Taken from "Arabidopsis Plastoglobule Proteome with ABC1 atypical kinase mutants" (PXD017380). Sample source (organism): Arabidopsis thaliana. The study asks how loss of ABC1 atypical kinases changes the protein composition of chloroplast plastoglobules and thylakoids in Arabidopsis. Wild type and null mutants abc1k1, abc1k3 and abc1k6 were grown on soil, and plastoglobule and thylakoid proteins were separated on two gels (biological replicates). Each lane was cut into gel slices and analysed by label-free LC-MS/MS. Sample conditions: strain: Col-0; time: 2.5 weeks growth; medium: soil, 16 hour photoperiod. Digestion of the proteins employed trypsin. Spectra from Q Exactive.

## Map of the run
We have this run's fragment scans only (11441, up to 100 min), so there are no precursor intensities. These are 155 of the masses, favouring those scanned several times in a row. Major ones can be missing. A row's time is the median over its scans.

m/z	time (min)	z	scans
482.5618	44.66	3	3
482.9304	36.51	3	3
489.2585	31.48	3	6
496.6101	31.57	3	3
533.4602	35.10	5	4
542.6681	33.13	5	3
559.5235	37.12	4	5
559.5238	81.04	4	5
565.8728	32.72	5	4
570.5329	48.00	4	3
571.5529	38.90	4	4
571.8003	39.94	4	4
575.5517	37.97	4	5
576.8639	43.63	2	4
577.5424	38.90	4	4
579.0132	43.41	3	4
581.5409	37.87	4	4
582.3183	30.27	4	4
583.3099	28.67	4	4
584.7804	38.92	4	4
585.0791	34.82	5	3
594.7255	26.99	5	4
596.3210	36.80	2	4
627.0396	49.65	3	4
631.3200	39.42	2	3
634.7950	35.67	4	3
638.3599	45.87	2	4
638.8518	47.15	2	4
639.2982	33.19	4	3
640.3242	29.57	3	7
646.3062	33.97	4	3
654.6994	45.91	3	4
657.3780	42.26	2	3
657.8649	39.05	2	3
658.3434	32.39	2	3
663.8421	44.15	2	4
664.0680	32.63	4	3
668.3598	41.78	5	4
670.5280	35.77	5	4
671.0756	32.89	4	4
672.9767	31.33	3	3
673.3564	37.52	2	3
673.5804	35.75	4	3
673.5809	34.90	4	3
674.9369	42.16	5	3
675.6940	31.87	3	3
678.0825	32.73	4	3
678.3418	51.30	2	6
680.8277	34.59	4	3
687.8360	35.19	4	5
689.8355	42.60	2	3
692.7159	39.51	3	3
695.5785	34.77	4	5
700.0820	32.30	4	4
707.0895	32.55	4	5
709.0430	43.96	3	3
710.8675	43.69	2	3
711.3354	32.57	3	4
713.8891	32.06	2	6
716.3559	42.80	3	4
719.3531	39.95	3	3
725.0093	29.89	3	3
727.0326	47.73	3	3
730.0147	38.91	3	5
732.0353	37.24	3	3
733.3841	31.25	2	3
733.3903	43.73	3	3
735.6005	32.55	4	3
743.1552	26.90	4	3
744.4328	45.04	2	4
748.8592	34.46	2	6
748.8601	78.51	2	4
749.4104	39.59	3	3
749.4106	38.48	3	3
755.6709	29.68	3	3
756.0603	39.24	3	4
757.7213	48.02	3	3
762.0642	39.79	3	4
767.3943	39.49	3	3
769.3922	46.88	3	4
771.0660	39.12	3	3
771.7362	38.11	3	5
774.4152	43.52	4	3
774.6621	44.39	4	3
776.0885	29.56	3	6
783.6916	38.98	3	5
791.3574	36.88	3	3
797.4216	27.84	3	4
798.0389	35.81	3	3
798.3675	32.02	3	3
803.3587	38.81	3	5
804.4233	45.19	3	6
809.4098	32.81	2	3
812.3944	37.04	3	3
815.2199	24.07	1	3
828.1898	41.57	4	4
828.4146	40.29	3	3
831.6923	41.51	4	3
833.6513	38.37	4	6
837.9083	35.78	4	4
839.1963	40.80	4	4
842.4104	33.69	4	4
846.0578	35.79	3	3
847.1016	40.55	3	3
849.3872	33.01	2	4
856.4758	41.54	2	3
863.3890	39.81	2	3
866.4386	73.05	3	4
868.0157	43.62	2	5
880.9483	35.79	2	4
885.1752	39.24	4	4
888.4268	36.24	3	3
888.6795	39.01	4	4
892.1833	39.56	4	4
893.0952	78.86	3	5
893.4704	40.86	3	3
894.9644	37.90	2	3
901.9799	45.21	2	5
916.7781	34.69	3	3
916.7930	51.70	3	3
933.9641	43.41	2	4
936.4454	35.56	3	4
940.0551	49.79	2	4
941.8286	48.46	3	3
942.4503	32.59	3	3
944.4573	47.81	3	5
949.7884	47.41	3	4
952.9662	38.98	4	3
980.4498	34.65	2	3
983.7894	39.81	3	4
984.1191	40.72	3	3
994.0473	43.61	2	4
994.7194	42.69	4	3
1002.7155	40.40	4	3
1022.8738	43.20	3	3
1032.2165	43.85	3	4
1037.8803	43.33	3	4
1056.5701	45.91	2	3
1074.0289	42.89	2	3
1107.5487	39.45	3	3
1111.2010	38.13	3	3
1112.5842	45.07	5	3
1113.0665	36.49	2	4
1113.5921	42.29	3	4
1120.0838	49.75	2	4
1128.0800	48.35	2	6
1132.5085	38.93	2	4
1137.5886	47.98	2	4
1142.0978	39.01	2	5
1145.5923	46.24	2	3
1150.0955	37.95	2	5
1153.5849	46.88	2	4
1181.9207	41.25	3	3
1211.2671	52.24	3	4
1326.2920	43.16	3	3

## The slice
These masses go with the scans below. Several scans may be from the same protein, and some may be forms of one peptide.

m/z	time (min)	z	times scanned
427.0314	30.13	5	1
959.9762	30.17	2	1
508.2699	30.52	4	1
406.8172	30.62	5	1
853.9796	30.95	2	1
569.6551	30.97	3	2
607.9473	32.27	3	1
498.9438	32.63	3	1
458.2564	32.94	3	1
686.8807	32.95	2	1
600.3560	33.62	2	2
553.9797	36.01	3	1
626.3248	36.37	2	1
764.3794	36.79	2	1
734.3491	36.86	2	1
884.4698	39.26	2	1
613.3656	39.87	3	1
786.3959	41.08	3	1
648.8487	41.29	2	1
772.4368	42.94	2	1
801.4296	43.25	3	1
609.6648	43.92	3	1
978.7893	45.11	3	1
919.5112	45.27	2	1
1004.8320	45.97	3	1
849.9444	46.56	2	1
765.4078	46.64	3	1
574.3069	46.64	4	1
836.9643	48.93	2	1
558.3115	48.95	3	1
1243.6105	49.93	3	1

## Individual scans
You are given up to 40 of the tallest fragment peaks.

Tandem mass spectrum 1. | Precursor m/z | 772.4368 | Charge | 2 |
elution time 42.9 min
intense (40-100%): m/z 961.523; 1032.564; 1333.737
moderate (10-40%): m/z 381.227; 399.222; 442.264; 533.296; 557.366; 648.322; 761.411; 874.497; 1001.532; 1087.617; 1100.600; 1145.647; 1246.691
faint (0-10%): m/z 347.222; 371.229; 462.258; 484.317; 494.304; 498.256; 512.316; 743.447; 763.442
Plausible peptides:
1) LPSTIASLLDADSLK	99%
Protein: DNA topoisomerase (At4g31210, F4JRX3)
Peak annotations: 371.229: a4, 399.222: b4, 462.258: y4, 484.317: a5, 494.304: b5-H2O, 512.316: b5, 533.296: y5, 648.322: y6, 761.411: y7, 763.442: parent-H2O++, 874.497: y8, 961.523: y9, 1032.564: y10, 1145.647: y11, 1246.691: y12, 1333.737: y13

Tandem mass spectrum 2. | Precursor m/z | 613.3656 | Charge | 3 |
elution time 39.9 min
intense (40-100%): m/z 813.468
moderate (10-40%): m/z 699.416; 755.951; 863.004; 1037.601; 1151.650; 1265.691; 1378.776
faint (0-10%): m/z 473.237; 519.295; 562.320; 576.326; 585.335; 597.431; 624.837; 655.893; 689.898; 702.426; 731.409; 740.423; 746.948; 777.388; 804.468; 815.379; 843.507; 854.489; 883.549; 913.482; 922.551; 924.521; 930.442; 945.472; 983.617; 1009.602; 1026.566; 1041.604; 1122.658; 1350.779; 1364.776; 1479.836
Plausible peptides:
1) LVDLSLRPELLNNLTK	90%
Protein: rRNA biogenesis protein RRP5 (RRP5, F4J8K6)
Peak annotations: 655.893: y11++, 699.416: y12++, 702.426: y6, 746.948: y13-H2O++, 755.951: y13++, 804.468: y14-H2O++, 813.468: y14++, 854.489: y15-NH3++, 863.004: y15++, 1041.604: y9

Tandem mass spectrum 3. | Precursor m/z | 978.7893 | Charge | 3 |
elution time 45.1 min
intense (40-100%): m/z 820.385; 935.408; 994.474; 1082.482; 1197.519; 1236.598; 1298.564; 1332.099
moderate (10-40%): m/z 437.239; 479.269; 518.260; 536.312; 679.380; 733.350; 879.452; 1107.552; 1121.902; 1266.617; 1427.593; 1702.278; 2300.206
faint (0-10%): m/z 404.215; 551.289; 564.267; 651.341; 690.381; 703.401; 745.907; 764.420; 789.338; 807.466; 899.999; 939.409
Plausible peptides:
1) ASIPPLEVDLDDIEETDFDSSQNQEK	90%
Protein: rRNA biogenesis protein RRP5 (RRP5, F4J8K6)
Peak annotations: 404.215: y3, 437.239: int PPLE, 518.260: y4, 536.312: int PPLEV, 651.341: int PPLEVD, 690.381: b7-H2O, 733.350: y6, 807.466: b8, 820.385: y7, 935.408: y8, 1082.482: y9, 1197.519: y10, 1298.564: y11, 1332.099: y23++, 1427.593: y12

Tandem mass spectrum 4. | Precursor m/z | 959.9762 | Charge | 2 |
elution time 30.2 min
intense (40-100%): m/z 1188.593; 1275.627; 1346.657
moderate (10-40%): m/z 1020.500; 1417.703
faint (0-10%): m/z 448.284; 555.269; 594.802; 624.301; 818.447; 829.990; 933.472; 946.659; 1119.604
Plausible peptides:
1) AELSTAASPASN(deam)GNQATTVK	85%
Protein: DNA topoisomerase (At4g31210, F4JRX3)
Peak annotations: 448.284: y4, 594.802: y12++, 818.447: y8, 933.472: y9, 1020.500: y10, 1188.593: y12, 1275.627: y13, 1346.657: y14, 1417.703: y15

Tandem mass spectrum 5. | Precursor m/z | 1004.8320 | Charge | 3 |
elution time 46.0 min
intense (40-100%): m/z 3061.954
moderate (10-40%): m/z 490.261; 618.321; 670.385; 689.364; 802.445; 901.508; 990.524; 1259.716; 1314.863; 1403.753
Plausible peptides:
1) SEVLAAVDDFGFQETSGGTSLVLAQVESR	90%
Protein: rRNA biogenesis protein RRP5 (RRP5, F4J8K6)
Peak annotations: 490.261: y4, 618.321: y5, 670.385: b7, 689.364: y6, 802.445: y7, 901.508: y8, 1259.716: y12, 1403.753: y14

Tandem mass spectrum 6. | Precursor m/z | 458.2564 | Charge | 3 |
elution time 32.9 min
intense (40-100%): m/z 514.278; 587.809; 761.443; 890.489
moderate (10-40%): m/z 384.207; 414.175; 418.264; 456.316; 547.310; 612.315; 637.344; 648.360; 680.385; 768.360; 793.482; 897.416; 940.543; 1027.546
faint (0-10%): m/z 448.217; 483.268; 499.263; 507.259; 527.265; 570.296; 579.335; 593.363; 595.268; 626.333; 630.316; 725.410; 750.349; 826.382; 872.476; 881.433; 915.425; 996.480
Plausible peptides:
1) VVFHEITESAIK	99%
Protein: DNA topoisomerase (At4g31210, F4JRX3)
Peak annotations: 414.175: int FHE, 418.264: y4, 483.268: b4, 514.278: y9++, 527.265: int FHEI, 547.310: y5, 587.809: y10++, 612.315: b5, 637.344: y11++, 648.360: y6, 725.410: b6, 761.443: y7, 872.476: y8-H2O, 890.489: y8, 1027.546: y9

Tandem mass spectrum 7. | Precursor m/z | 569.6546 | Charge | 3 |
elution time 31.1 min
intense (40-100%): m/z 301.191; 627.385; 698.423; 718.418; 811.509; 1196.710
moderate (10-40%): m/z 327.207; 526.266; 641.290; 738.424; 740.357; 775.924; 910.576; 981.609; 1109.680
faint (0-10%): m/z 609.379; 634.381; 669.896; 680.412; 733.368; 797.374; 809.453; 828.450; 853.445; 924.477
Plausible peptides:
1) GVDPAASQAVLAPTKPGK	99%
Protein: Translation initiation factor IF-2, chloroplastic (At1g17220, Q9SHI1)
Peak annotations: 301.191: y3, 327.207: int PTK, 526.266: int PAASQA, 609.379: y6-H2O, 627.385: y6, 634.381: y13++, 669.896: y14++, 680.412: y7-H2O, 698.423: y7, 718.418: y15++, 775.924: y16++, 797.374: b9, 811.509: y8, 910.576: y9, 981.609: y10, 1109.680: y11, 1196.710: y12

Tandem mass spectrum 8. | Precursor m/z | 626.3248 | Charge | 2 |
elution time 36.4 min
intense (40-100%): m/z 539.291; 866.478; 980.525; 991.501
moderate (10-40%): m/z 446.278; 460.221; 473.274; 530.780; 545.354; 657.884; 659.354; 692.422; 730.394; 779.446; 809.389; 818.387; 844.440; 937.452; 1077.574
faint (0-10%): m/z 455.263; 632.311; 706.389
Plausible peptides:
1) SSPNSSFVWIK	99%
Protein: rRNA biogenesis protein RRP5 (RRP5, F4J8K6)
Peak annotations: 446.278: y3, 530.780: y9-NH3++, 539.291: y9++, 545.354: y4, 692.422: y5, 779.446: y6, 866.478: y7, 980.525: y8, 1077.574: y9

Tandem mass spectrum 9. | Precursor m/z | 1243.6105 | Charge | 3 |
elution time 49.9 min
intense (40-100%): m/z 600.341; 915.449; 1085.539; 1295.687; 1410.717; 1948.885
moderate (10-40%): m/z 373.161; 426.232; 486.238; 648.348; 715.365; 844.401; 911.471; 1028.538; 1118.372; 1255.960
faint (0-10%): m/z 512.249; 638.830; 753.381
Plausible peptides:
1) GEWLPGLASPDYLTGSLAGDNGFDPLGLAEDPENLK	90%
Protein: Chlorophyll a-b binding protein 4, chloroplastic (LHCA4, P27521)
Peak annotations: 486.238: b4, 600.341: y5, 648.348: y12++, 715.365: y6, 753.381: b7, 844.401: y7, 911.471: b9, 915.449: y8, 1028.538: y9, 1085.539: y10, 1295.687: y12, 1410.717: y13

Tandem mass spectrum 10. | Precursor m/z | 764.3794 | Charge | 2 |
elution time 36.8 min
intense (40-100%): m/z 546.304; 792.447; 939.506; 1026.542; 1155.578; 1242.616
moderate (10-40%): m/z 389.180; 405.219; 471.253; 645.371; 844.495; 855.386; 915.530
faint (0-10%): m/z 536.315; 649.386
Plausible peptides:
1) ADVSESFFVGQSVR	99%
Protein: rRNA biogenesis protein RRP5 (RRP5, F4J8K6)
Peak annotations: 546.304: y5, 645.371: y6, 792.447: y7, 939.506: y8, 1026.542: y9, 1155.578: y10, 1242.616: y11

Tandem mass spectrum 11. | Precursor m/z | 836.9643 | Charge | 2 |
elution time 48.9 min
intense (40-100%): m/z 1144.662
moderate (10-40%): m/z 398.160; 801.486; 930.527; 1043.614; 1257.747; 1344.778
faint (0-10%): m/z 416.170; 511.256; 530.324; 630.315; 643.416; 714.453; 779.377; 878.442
Plausible peptides:
1) DVNSITLESALELLR	99%
Protein: DNA topoisomerase (At4g31210, F4JRX3)
Peak annotations: 511.256: b5-H2O, 630.315: b6, 643.416: y5, 714.453: y6, 801.486: y7, 930.527: y8, 1043.614: y9, 1144.662: y10, 1257.747: y11, 1344.778: y12

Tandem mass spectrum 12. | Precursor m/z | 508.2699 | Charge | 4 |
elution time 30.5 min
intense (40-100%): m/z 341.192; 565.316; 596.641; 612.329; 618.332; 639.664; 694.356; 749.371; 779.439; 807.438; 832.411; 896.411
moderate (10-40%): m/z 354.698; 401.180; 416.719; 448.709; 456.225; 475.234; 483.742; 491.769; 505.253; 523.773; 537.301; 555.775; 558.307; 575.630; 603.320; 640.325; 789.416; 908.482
Plausible peptides:
1) LEDRPPVITIM(ox)GHVDHGK	99%
Protein: Translation initiation factor IF-2, chloroplastic (At1g17220, Q9SHI1)
Peak annotations: 341.192: y3, 401.180: int EDR, 448.709: y8++, 456.225: y4, 505.253: y9++, 523.773: y10-CH4SO++, 555.775: y10++, 558.307: y15+++, 596.641: y16+++, 603.320: y11-H2O++, 612.329: y11++, 639.664: y17+++, 749.371: y7, 789.416: b7-H2O, 807.438: b7, 832.411: y8-CH4SO, 896.411: y8

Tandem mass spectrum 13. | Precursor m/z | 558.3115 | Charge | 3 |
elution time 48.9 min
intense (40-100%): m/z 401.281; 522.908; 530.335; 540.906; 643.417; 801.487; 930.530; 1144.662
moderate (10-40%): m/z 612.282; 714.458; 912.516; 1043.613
Same neutral mass as scan 11, in a different charge state and at about the same time. Recurring here: that scan's y5, y6, y7, y8, y9 and y10.
Plausible peptides:
1) DVNSITLESALELLR	99%
Protein: DNA topoisomerase (At4g31210, F4JRX3)
Peak annotations: 530.335: y4, 643.417: y5, 714.458: y6, 801.487: y7, 912.516: y8-H2O, 930.530: y8, 1043.613: y9, 1144.662: y10

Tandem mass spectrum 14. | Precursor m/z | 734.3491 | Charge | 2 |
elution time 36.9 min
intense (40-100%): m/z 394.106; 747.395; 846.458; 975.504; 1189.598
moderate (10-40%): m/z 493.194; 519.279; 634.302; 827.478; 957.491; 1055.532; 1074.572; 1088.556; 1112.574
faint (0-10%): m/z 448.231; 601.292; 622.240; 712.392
Plausible peptides:
1) DYDVEVLDADSVK	99%
Protein: Translation initiation factor IF-2, chloroplastic (At1g17220, Q9SHI1)
Peak annotations: 493.194: b4, 519.279: y5, 622.240: b5, 634.302: y6, 747.395: y7, 846.458: y8, 957.491: y9-H2O, 975.504: y9, 1074.572: y10, 1189.598: y11

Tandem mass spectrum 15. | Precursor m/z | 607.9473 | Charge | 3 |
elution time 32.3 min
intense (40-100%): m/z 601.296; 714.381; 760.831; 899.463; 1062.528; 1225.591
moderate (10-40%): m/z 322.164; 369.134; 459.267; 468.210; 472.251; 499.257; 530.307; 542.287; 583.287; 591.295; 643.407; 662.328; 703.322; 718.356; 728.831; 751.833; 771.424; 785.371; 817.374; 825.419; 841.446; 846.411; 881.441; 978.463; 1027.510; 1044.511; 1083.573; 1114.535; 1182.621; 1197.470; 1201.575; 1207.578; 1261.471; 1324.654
Plausible peptides:
1) TSLDGM(ox)SSADHLSEDLK	99%
Protein: rRNA biogenesis protein RRP5 (RRP5, F4J8K6)
Peak annotations: 591.295: y5, 601.296: y11++, 703.322: y13++, 728.831: y14-CH4SO++, 751.833: y14-H2O++, 760.831: y14++, 817.374: y15++, 841.446: y7, 1027.510: y9, 1114.535: y10, 1201.575: y11

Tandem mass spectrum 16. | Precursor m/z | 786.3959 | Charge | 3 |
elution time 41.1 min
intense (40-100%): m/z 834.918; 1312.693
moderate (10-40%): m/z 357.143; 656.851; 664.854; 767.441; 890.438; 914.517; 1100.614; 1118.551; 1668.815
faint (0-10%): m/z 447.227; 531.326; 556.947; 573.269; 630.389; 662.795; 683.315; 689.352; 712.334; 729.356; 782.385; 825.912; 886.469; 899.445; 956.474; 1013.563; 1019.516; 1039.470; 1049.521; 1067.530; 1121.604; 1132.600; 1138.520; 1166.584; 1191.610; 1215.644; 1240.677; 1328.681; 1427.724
Plausible peptides:
1) FELGLEPGSDPDSVFHVGEVVK	99%
Protein: rRNA biogenesis protein RRP5 (RRP5, F4J8K6)
Peak annotations: 357.143: int PGSD, 447.227: b4, 630.389: y6, 656.851: y12++, 683.315: int PDSVFH, 689.352: b6, 767.441: y7, 825.912: y16-H2O++, 834.918: y16++, 890.438: y17-H2O++, 899.445: y17++, 914.517: y8, 1013.563: y9, 1100.614: y10, 1215.644: y11, 1312.693: y12, 1427.724: y13, 1668.815: y16

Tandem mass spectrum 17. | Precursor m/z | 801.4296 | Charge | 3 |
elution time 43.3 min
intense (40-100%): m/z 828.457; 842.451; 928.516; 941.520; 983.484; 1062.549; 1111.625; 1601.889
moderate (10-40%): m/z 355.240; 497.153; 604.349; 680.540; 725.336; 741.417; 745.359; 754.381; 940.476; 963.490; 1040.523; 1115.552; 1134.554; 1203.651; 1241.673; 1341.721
Plausible peptides:
1) LPILSSYTDATEGLVTHGWITK	90%
Protein: rRNA biogenesis protein RRP5 (RRP5, F4J8K6)
Peak annotations: 604.349: y5, 741.417: y6, 842.451: y7, 941.520: y8, 983.484: y18++, 1111.625: y10, 1341.721: y12

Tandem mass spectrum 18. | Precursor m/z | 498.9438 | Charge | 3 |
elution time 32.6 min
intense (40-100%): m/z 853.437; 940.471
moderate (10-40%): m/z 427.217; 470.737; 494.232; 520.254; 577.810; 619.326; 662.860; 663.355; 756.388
Plausible peptides:
1) AVGLTLSPHVVC(cam)NK	99%
Protein: rRNA biogenesis protein RRP5 (RRP5, F4J8K6)
Peak annotations: 427.217: y7++, 470.737: y8++, 520.254: y4, 577.810: y10++, 619.326: y5, 662.860: y12++, 756.388: y6, 853.437: y7, 940.471: y8

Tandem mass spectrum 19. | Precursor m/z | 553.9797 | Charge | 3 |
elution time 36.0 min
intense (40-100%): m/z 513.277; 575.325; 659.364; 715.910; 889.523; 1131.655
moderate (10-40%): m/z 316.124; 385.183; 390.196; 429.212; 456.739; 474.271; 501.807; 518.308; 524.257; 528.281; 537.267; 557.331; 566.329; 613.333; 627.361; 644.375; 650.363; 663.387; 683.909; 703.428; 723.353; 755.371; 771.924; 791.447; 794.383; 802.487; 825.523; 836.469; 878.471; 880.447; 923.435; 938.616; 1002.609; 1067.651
Plausible peptides:
1) TQLWELSVKPAM(ox)LK	99%
Protein: rRNA biogenesis protein RRP5 (RRP5, F4J8K6)
Peak annotations: 501.807: y9++, 557.331: y10-H2O++, 566.329: y10++, 575.325: y5, 627.361: b11++, 650.363: y11-H2O++, 659.364: y11++, 683.909: y12-CH4SO++, 703.428: y6, 715.910: y12++, 802.487: y7, 825.523: y8-CH4SO, 889.523: y8, 1002.609: y9, 1067.651: y10-CH4SO, 1131.655: y10

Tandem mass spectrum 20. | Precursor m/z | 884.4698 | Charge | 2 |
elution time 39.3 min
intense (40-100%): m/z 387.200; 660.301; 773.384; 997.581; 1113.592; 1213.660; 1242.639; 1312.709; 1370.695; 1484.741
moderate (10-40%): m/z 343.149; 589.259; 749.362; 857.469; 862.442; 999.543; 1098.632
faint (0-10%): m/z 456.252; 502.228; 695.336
Plausible peptides:
1) VALNGAENLILASDPDR	99%
Protein: DNA topoisomerase (At4g31210, F4JRX3)
Peak annotations: 387.200: y3, 502.228: y4, 589.259: y5, 660.301: y6, 773.384: y7, 999.543: y9, 1113.592: y10, 1242.639: y11, 1370.695: y13, 1484.741: y14

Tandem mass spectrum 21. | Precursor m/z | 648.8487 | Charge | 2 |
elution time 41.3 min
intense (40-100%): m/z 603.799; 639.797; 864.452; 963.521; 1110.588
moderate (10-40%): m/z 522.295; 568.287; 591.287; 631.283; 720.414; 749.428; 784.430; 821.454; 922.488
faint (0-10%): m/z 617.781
Plausible peptides:
1) SVFVDNIDFLK	99%
Protein: Probable lactoylglutathione lyase, chloroplastic (At1g67280, Q8W593)
Peak annotations: 522.295: y4, 749.428: y6, 864.452: y7, 963.521: y8, 1110.588: y9

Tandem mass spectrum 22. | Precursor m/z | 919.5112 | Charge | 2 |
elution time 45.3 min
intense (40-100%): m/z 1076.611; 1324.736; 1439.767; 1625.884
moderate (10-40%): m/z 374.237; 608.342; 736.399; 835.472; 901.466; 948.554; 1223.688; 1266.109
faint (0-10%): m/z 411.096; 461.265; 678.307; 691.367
Plausible peptides:
1) VISVDTFGAIVQFSGGLK	99%
Protein: rRNA biogenesis protein RRP5 (RRP5, F4J8K6)
Peak annotations: 374.237: y4, 461.265: y5, 608.342: y6, 736.399: y7, 835.472: y8, 948.554: y9, 1076.611: y11, 1223.688: y12, 1324.736: y13, 1439.767: y14, 1625.884: y16

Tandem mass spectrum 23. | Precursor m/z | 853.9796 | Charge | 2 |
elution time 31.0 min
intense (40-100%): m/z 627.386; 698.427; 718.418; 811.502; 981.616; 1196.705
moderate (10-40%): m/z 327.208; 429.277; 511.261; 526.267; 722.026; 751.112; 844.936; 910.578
Same neutral mass as scan 7, in a different charge state and at about the same time. Recurring here: scan 7's y6, y7, y8, y9, y10, y12 and y15++.
Plausible peptides:
1) GVDPAASQAVLAPTKPGK	90%
Protein: Translation initiation factor IF-2, chloroplastic (At1g17220, Q9SHI1)
Peak annotations: 429.277: y4, 511.261: b6, 526.267: int PAASQA, 627.386: y6, 698.427: y7, 718.418: y15++, 811.502: y8, 910.578: y9, 981.616: y10, 1196.705: y12

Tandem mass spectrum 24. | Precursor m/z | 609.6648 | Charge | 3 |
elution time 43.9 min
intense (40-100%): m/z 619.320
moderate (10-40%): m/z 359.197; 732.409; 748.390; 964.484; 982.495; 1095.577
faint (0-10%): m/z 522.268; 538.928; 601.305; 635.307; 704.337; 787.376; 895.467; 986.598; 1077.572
Plausible peptides:
1) KYEDVLFSLLPYPSR	99%
Protein: DNA topoisomerase (At4g31210, F4JRX3)
Peak annotations: 522.268: y4, 601.305: y5-H2O, 619.320: y5, 635.307: b5, 732.409: y6, 748.390: b6, 895.467: b7, 964.484: b8-H2O, 982.495: b8, 1077.572: b9-H2O, 1095.577: b9

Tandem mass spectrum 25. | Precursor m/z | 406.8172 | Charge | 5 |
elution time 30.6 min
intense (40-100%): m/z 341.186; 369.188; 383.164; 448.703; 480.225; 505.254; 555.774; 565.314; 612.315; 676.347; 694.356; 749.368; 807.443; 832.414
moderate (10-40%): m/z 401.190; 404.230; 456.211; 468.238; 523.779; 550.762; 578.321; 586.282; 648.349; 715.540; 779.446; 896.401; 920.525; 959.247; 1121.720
The same neutral mass as scan 12, at another charge and at about the same time. Shared peaks include scan 12's b7, y7, y8, y8++, y9++, y10++ and y11++.
Plausible peptides:
1) LEDRPPVITIM(ox)GHVDHGK	90%
Protein: Translation initiation factor IF-2, chloroplastic (At1g17220, Q9SHI1)
Peak annotations: 369.188: int DRP, 448.703: y8++, 456.211: y4, 505.254: y9++, 555.774: y10++, 612.315: y11++, 749.368: y7, 779.446: a7, 807.443: b7, 896.401: y8, 920.525: b8

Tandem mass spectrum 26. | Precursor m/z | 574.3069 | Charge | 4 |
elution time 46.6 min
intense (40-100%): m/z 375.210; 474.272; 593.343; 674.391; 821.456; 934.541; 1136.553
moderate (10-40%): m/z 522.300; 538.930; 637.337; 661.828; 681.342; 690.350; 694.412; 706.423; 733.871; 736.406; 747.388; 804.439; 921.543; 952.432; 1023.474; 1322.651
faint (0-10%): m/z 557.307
Plausible peptides:
1) TDGLHIADEAIKDIQSLVAER	90%
Protein: DNA topoisomerase (At4g31210, F4JRX3)
Peak annotations: 474.272: y4, 637.337: b6, 674.391: y6, 681.342: b13-H2O++, 690.350: b13++, 736.406: y13++, 952.432: b9, 1023.474: b10, 1136.553: b11

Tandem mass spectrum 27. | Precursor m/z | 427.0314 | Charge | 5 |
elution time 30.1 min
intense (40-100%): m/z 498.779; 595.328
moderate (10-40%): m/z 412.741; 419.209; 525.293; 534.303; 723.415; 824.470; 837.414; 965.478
Plausible peptides:
1) FSKPYVDQVATATKPHVDK	90%
Protein: Uncharacterized protein (C24_LOCUS8676, A0A5S9X107)
Peak annotations: 412.741: y7++, 419.209: b7++, 498.779: y9++, 525.293: y10-H2O++, 534.303: y10++, 595.328: y5, 723.415: y6, 824.470: y7, 837.414: b7, 965.478: b8

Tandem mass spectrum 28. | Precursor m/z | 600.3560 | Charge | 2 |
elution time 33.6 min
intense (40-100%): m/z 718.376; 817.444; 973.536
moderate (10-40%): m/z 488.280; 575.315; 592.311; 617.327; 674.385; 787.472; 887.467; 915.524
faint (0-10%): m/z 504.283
Plausible peptides:
1) LLGVVTEVNQK	99%
Protein: rRNA biogenesis protein RRP5 (RRP5, F4J8K6)
Peak annotations: 488.280: y4, 617.327: y5, 718.376: y6, 817.444: y7, 973.536: y9

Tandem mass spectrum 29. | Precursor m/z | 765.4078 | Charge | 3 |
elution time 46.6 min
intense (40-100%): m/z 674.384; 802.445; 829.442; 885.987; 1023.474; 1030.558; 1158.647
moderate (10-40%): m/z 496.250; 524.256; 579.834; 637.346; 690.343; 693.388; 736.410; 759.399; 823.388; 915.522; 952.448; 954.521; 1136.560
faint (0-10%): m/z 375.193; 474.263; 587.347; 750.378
The same neutral mass as scan 26, at another charge and at about the same time. Recurring here: scan 26's b9, b10, b11, b13++, y4, y6 and y13++.
Plausible peptides:
1) TDGLHIADEAIKDIQSLVAER	99%
Protein: DNA topoisomerase (At4g31210, F4JRX3)
Peak annotations: 375.193: y3, 474.263: y4, 496.250: a5, 524.256: b5, 579.834: y10++, 587.347: y5, 674.384: y6, 690.343: b13++, 736.410: y13++, 759.399: parent-H2O+++, 802.445: y7, 823.388: b8, 829.442: y15++, 885.987: y16++, 915.522: y8, 952.448: b9, 954.521: y17++, 1023.474: b10, 1030.558: y9, 1136.560: b11, 1158.647: y10

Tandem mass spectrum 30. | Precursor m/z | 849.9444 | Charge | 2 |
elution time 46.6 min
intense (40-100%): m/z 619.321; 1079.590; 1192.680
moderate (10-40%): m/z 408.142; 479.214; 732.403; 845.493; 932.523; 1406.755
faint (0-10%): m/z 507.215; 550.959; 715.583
Relative to scan 24, this peptide measures about 128.10 Da lighter. Shared peaks include that scan's y5 and y6. Shifted by that mass: that scan's b5 to 507.215 (b4 here).
Plausible peptides:
1) YEDVLFSLLPYPSR	99%
Protein: DNA topoisomerase (At4g31210, F4JRX3)
Peak annotations: 408.142: b3, 479.214: a4, 507.215: b4, 619.321: y5, 732.403: y6, 845.493: y7, 932.523: y8, 1079.590: y9, 1192.680: y10, 1406.755: y12

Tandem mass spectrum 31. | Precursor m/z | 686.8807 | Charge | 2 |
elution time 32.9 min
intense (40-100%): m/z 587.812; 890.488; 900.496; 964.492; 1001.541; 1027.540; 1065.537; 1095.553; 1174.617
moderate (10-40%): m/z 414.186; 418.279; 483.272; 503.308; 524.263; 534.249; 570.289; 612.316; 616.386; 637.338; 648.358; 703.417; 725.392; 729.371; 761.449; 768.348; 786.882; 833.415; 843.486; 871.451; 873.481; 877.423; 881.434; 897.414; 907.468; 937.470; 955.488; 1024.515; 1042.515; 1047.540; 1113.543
The same neutral mass as scan 6, in a different charge state and at about the same time. The peaks in common include scan 6's b4, b5, y6, y7, y8, y9, y10++ and y11++.
Plausible peptides:
1) VVFHEITESAIK	99%
Protein: DNA topoisomerase (At4g31210, F4JRX3)
Peak annotations: 483.272: b4, 587.812: y10++, 612.316: b5, 637.338: y11++, 648.358: y6, 725.392: b6, 761.449: y7, 890.488: y8, 937.470: b8-H2O, 955.488: b8, 1024.515: b9-H2O, 1027.540: y9, 1042.515: b9, 1095.553: b10-H2O, 1113.543: b10, 1174.617: y10

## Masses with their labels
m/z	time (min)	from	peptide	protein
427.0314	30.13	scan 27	FSKPYVDQVATATKPHVDK	Uncharacterized protein (A0A5S9X107)
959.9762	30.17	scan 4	AELSTAASPASN(deam)GNQATTVK	DNA topoisomerase (F4JRX3)
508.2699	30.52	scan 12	LEDRPPVITIM(ox)GHVDHGK	At1g17220
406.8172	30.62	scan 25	LEDRPPVITIM(ox)GHVDHGK	At1g17220
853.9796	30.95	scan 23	GVDPAASQAVLAPTKPGK	At1g17220
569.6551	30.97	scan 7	GVDPAASQAVLAPTKPGK	At1g17220
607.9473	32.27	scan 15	TSLDGM(ox)SSADHLSEDLK	RRP5
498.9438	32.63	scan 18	AVGLTLSPHVVC(cam)NK	RRP5
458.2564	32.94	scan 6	VVFHEITESAIK	DNA topoisomerase (F4JRX3)
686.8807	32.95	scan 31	VVFHEITESAIK	DNA topoisomerase (F4JRX3)
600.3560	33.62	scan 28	LLGVVTEVNQK	RRP5
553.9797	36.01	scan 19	TQLWELSVKPAM(ox)LK	RRP5
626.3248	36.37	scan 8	SSPNSSFVWIK	RRP5
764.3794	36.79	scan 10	ADVSESFFVGQSVR	RRP5
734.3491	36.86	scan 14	DYDVEVLDADSVK	At1g17220
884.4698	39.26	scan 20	VALNGAENLILASDPDR	DNA topoisomerase (F4JRX3)
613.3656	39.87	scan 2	LVDLSLRPELLNNLTK	RRP5
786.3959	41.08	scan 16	FELGLEPGSDPDSVFHVGEVVK	RRP5
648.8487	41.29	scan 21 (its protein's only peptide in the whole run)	SVFVDNIDFLK	At1g67280 (rests on one peptide)
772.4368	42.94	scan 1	LPSTIASLLDADSLK	DNA topoisomerase (F4JRX3)
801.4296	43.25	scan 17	LPILSSYTDATEGLVTHGWITK	RRP5
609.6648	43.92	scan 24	KYEDVLFSLLPYPSR	DNA topoisomerase (F4JRX3)
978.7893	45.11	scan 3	ASIPPLEVDLDDIEETDFDSSQNQEK	RRP5
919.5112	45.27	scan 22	VISVDTFGAIVQFSGGLK	RRP5
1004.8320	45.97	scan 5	SEVLAAVDDFGFQETSGGTSLVLAQVESR	RRP5
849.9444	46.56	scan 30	YEDVLFSLLPYPSR	DNA topoisomerase (F4JRX3)
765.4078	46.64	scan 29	TDGLHIADEAIKDIQSLVAER	DNA topoisomerase (F4JRX3)
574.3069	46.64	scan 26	TDGLHIADEAIKDIQSLVAER	DNA topoisomerase (F4JRX3)
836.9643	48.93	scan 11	DVNSITLESALELLR	DNA topoisomerase (F4JRX3)
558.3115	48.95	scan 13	DVNSITLESALELLR	DNA topoisomerase (F4JRX3)
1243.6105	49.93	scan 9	GEWLPGLASPDYLTGSLAGDNGFDPLGLAEDPENLK	LHCA4

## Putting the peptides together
- Scans 1, 4, 6, 11, 13, 20, 24, 26, 29, 30 and 31: 8 peptides of DNA topoisomerase (At4g31210, F4JRX3). These scans cover residues 339-358, 540-556, 584-595, 782-802, 837-851, 1071-1085 and 1187-1201 of its 1284 residues.
- Scans 2, 3, 5, 8, 10, 15, 16, 17, 18, 19, 22 and 28: 12 peptides of rRNA biogenesis protein RRP5 (RRP5, F4J8K6). These scans cover residues 131-141, 378-391, 497-514, 565-586, 607-628, 791-804, 924-939, 1121-1134, 1335-1351, 1561-1615 and 1666-1676 of its 1920 residues.
- Scans 7, 12, 14, 23 and 25: 3 peptides of Translation initiation factor IF-2, chloroplastic (At1g17220, Q9SHI1). These scans cover residues 327-344, 466-478 and 497-514 of its 1026 residues.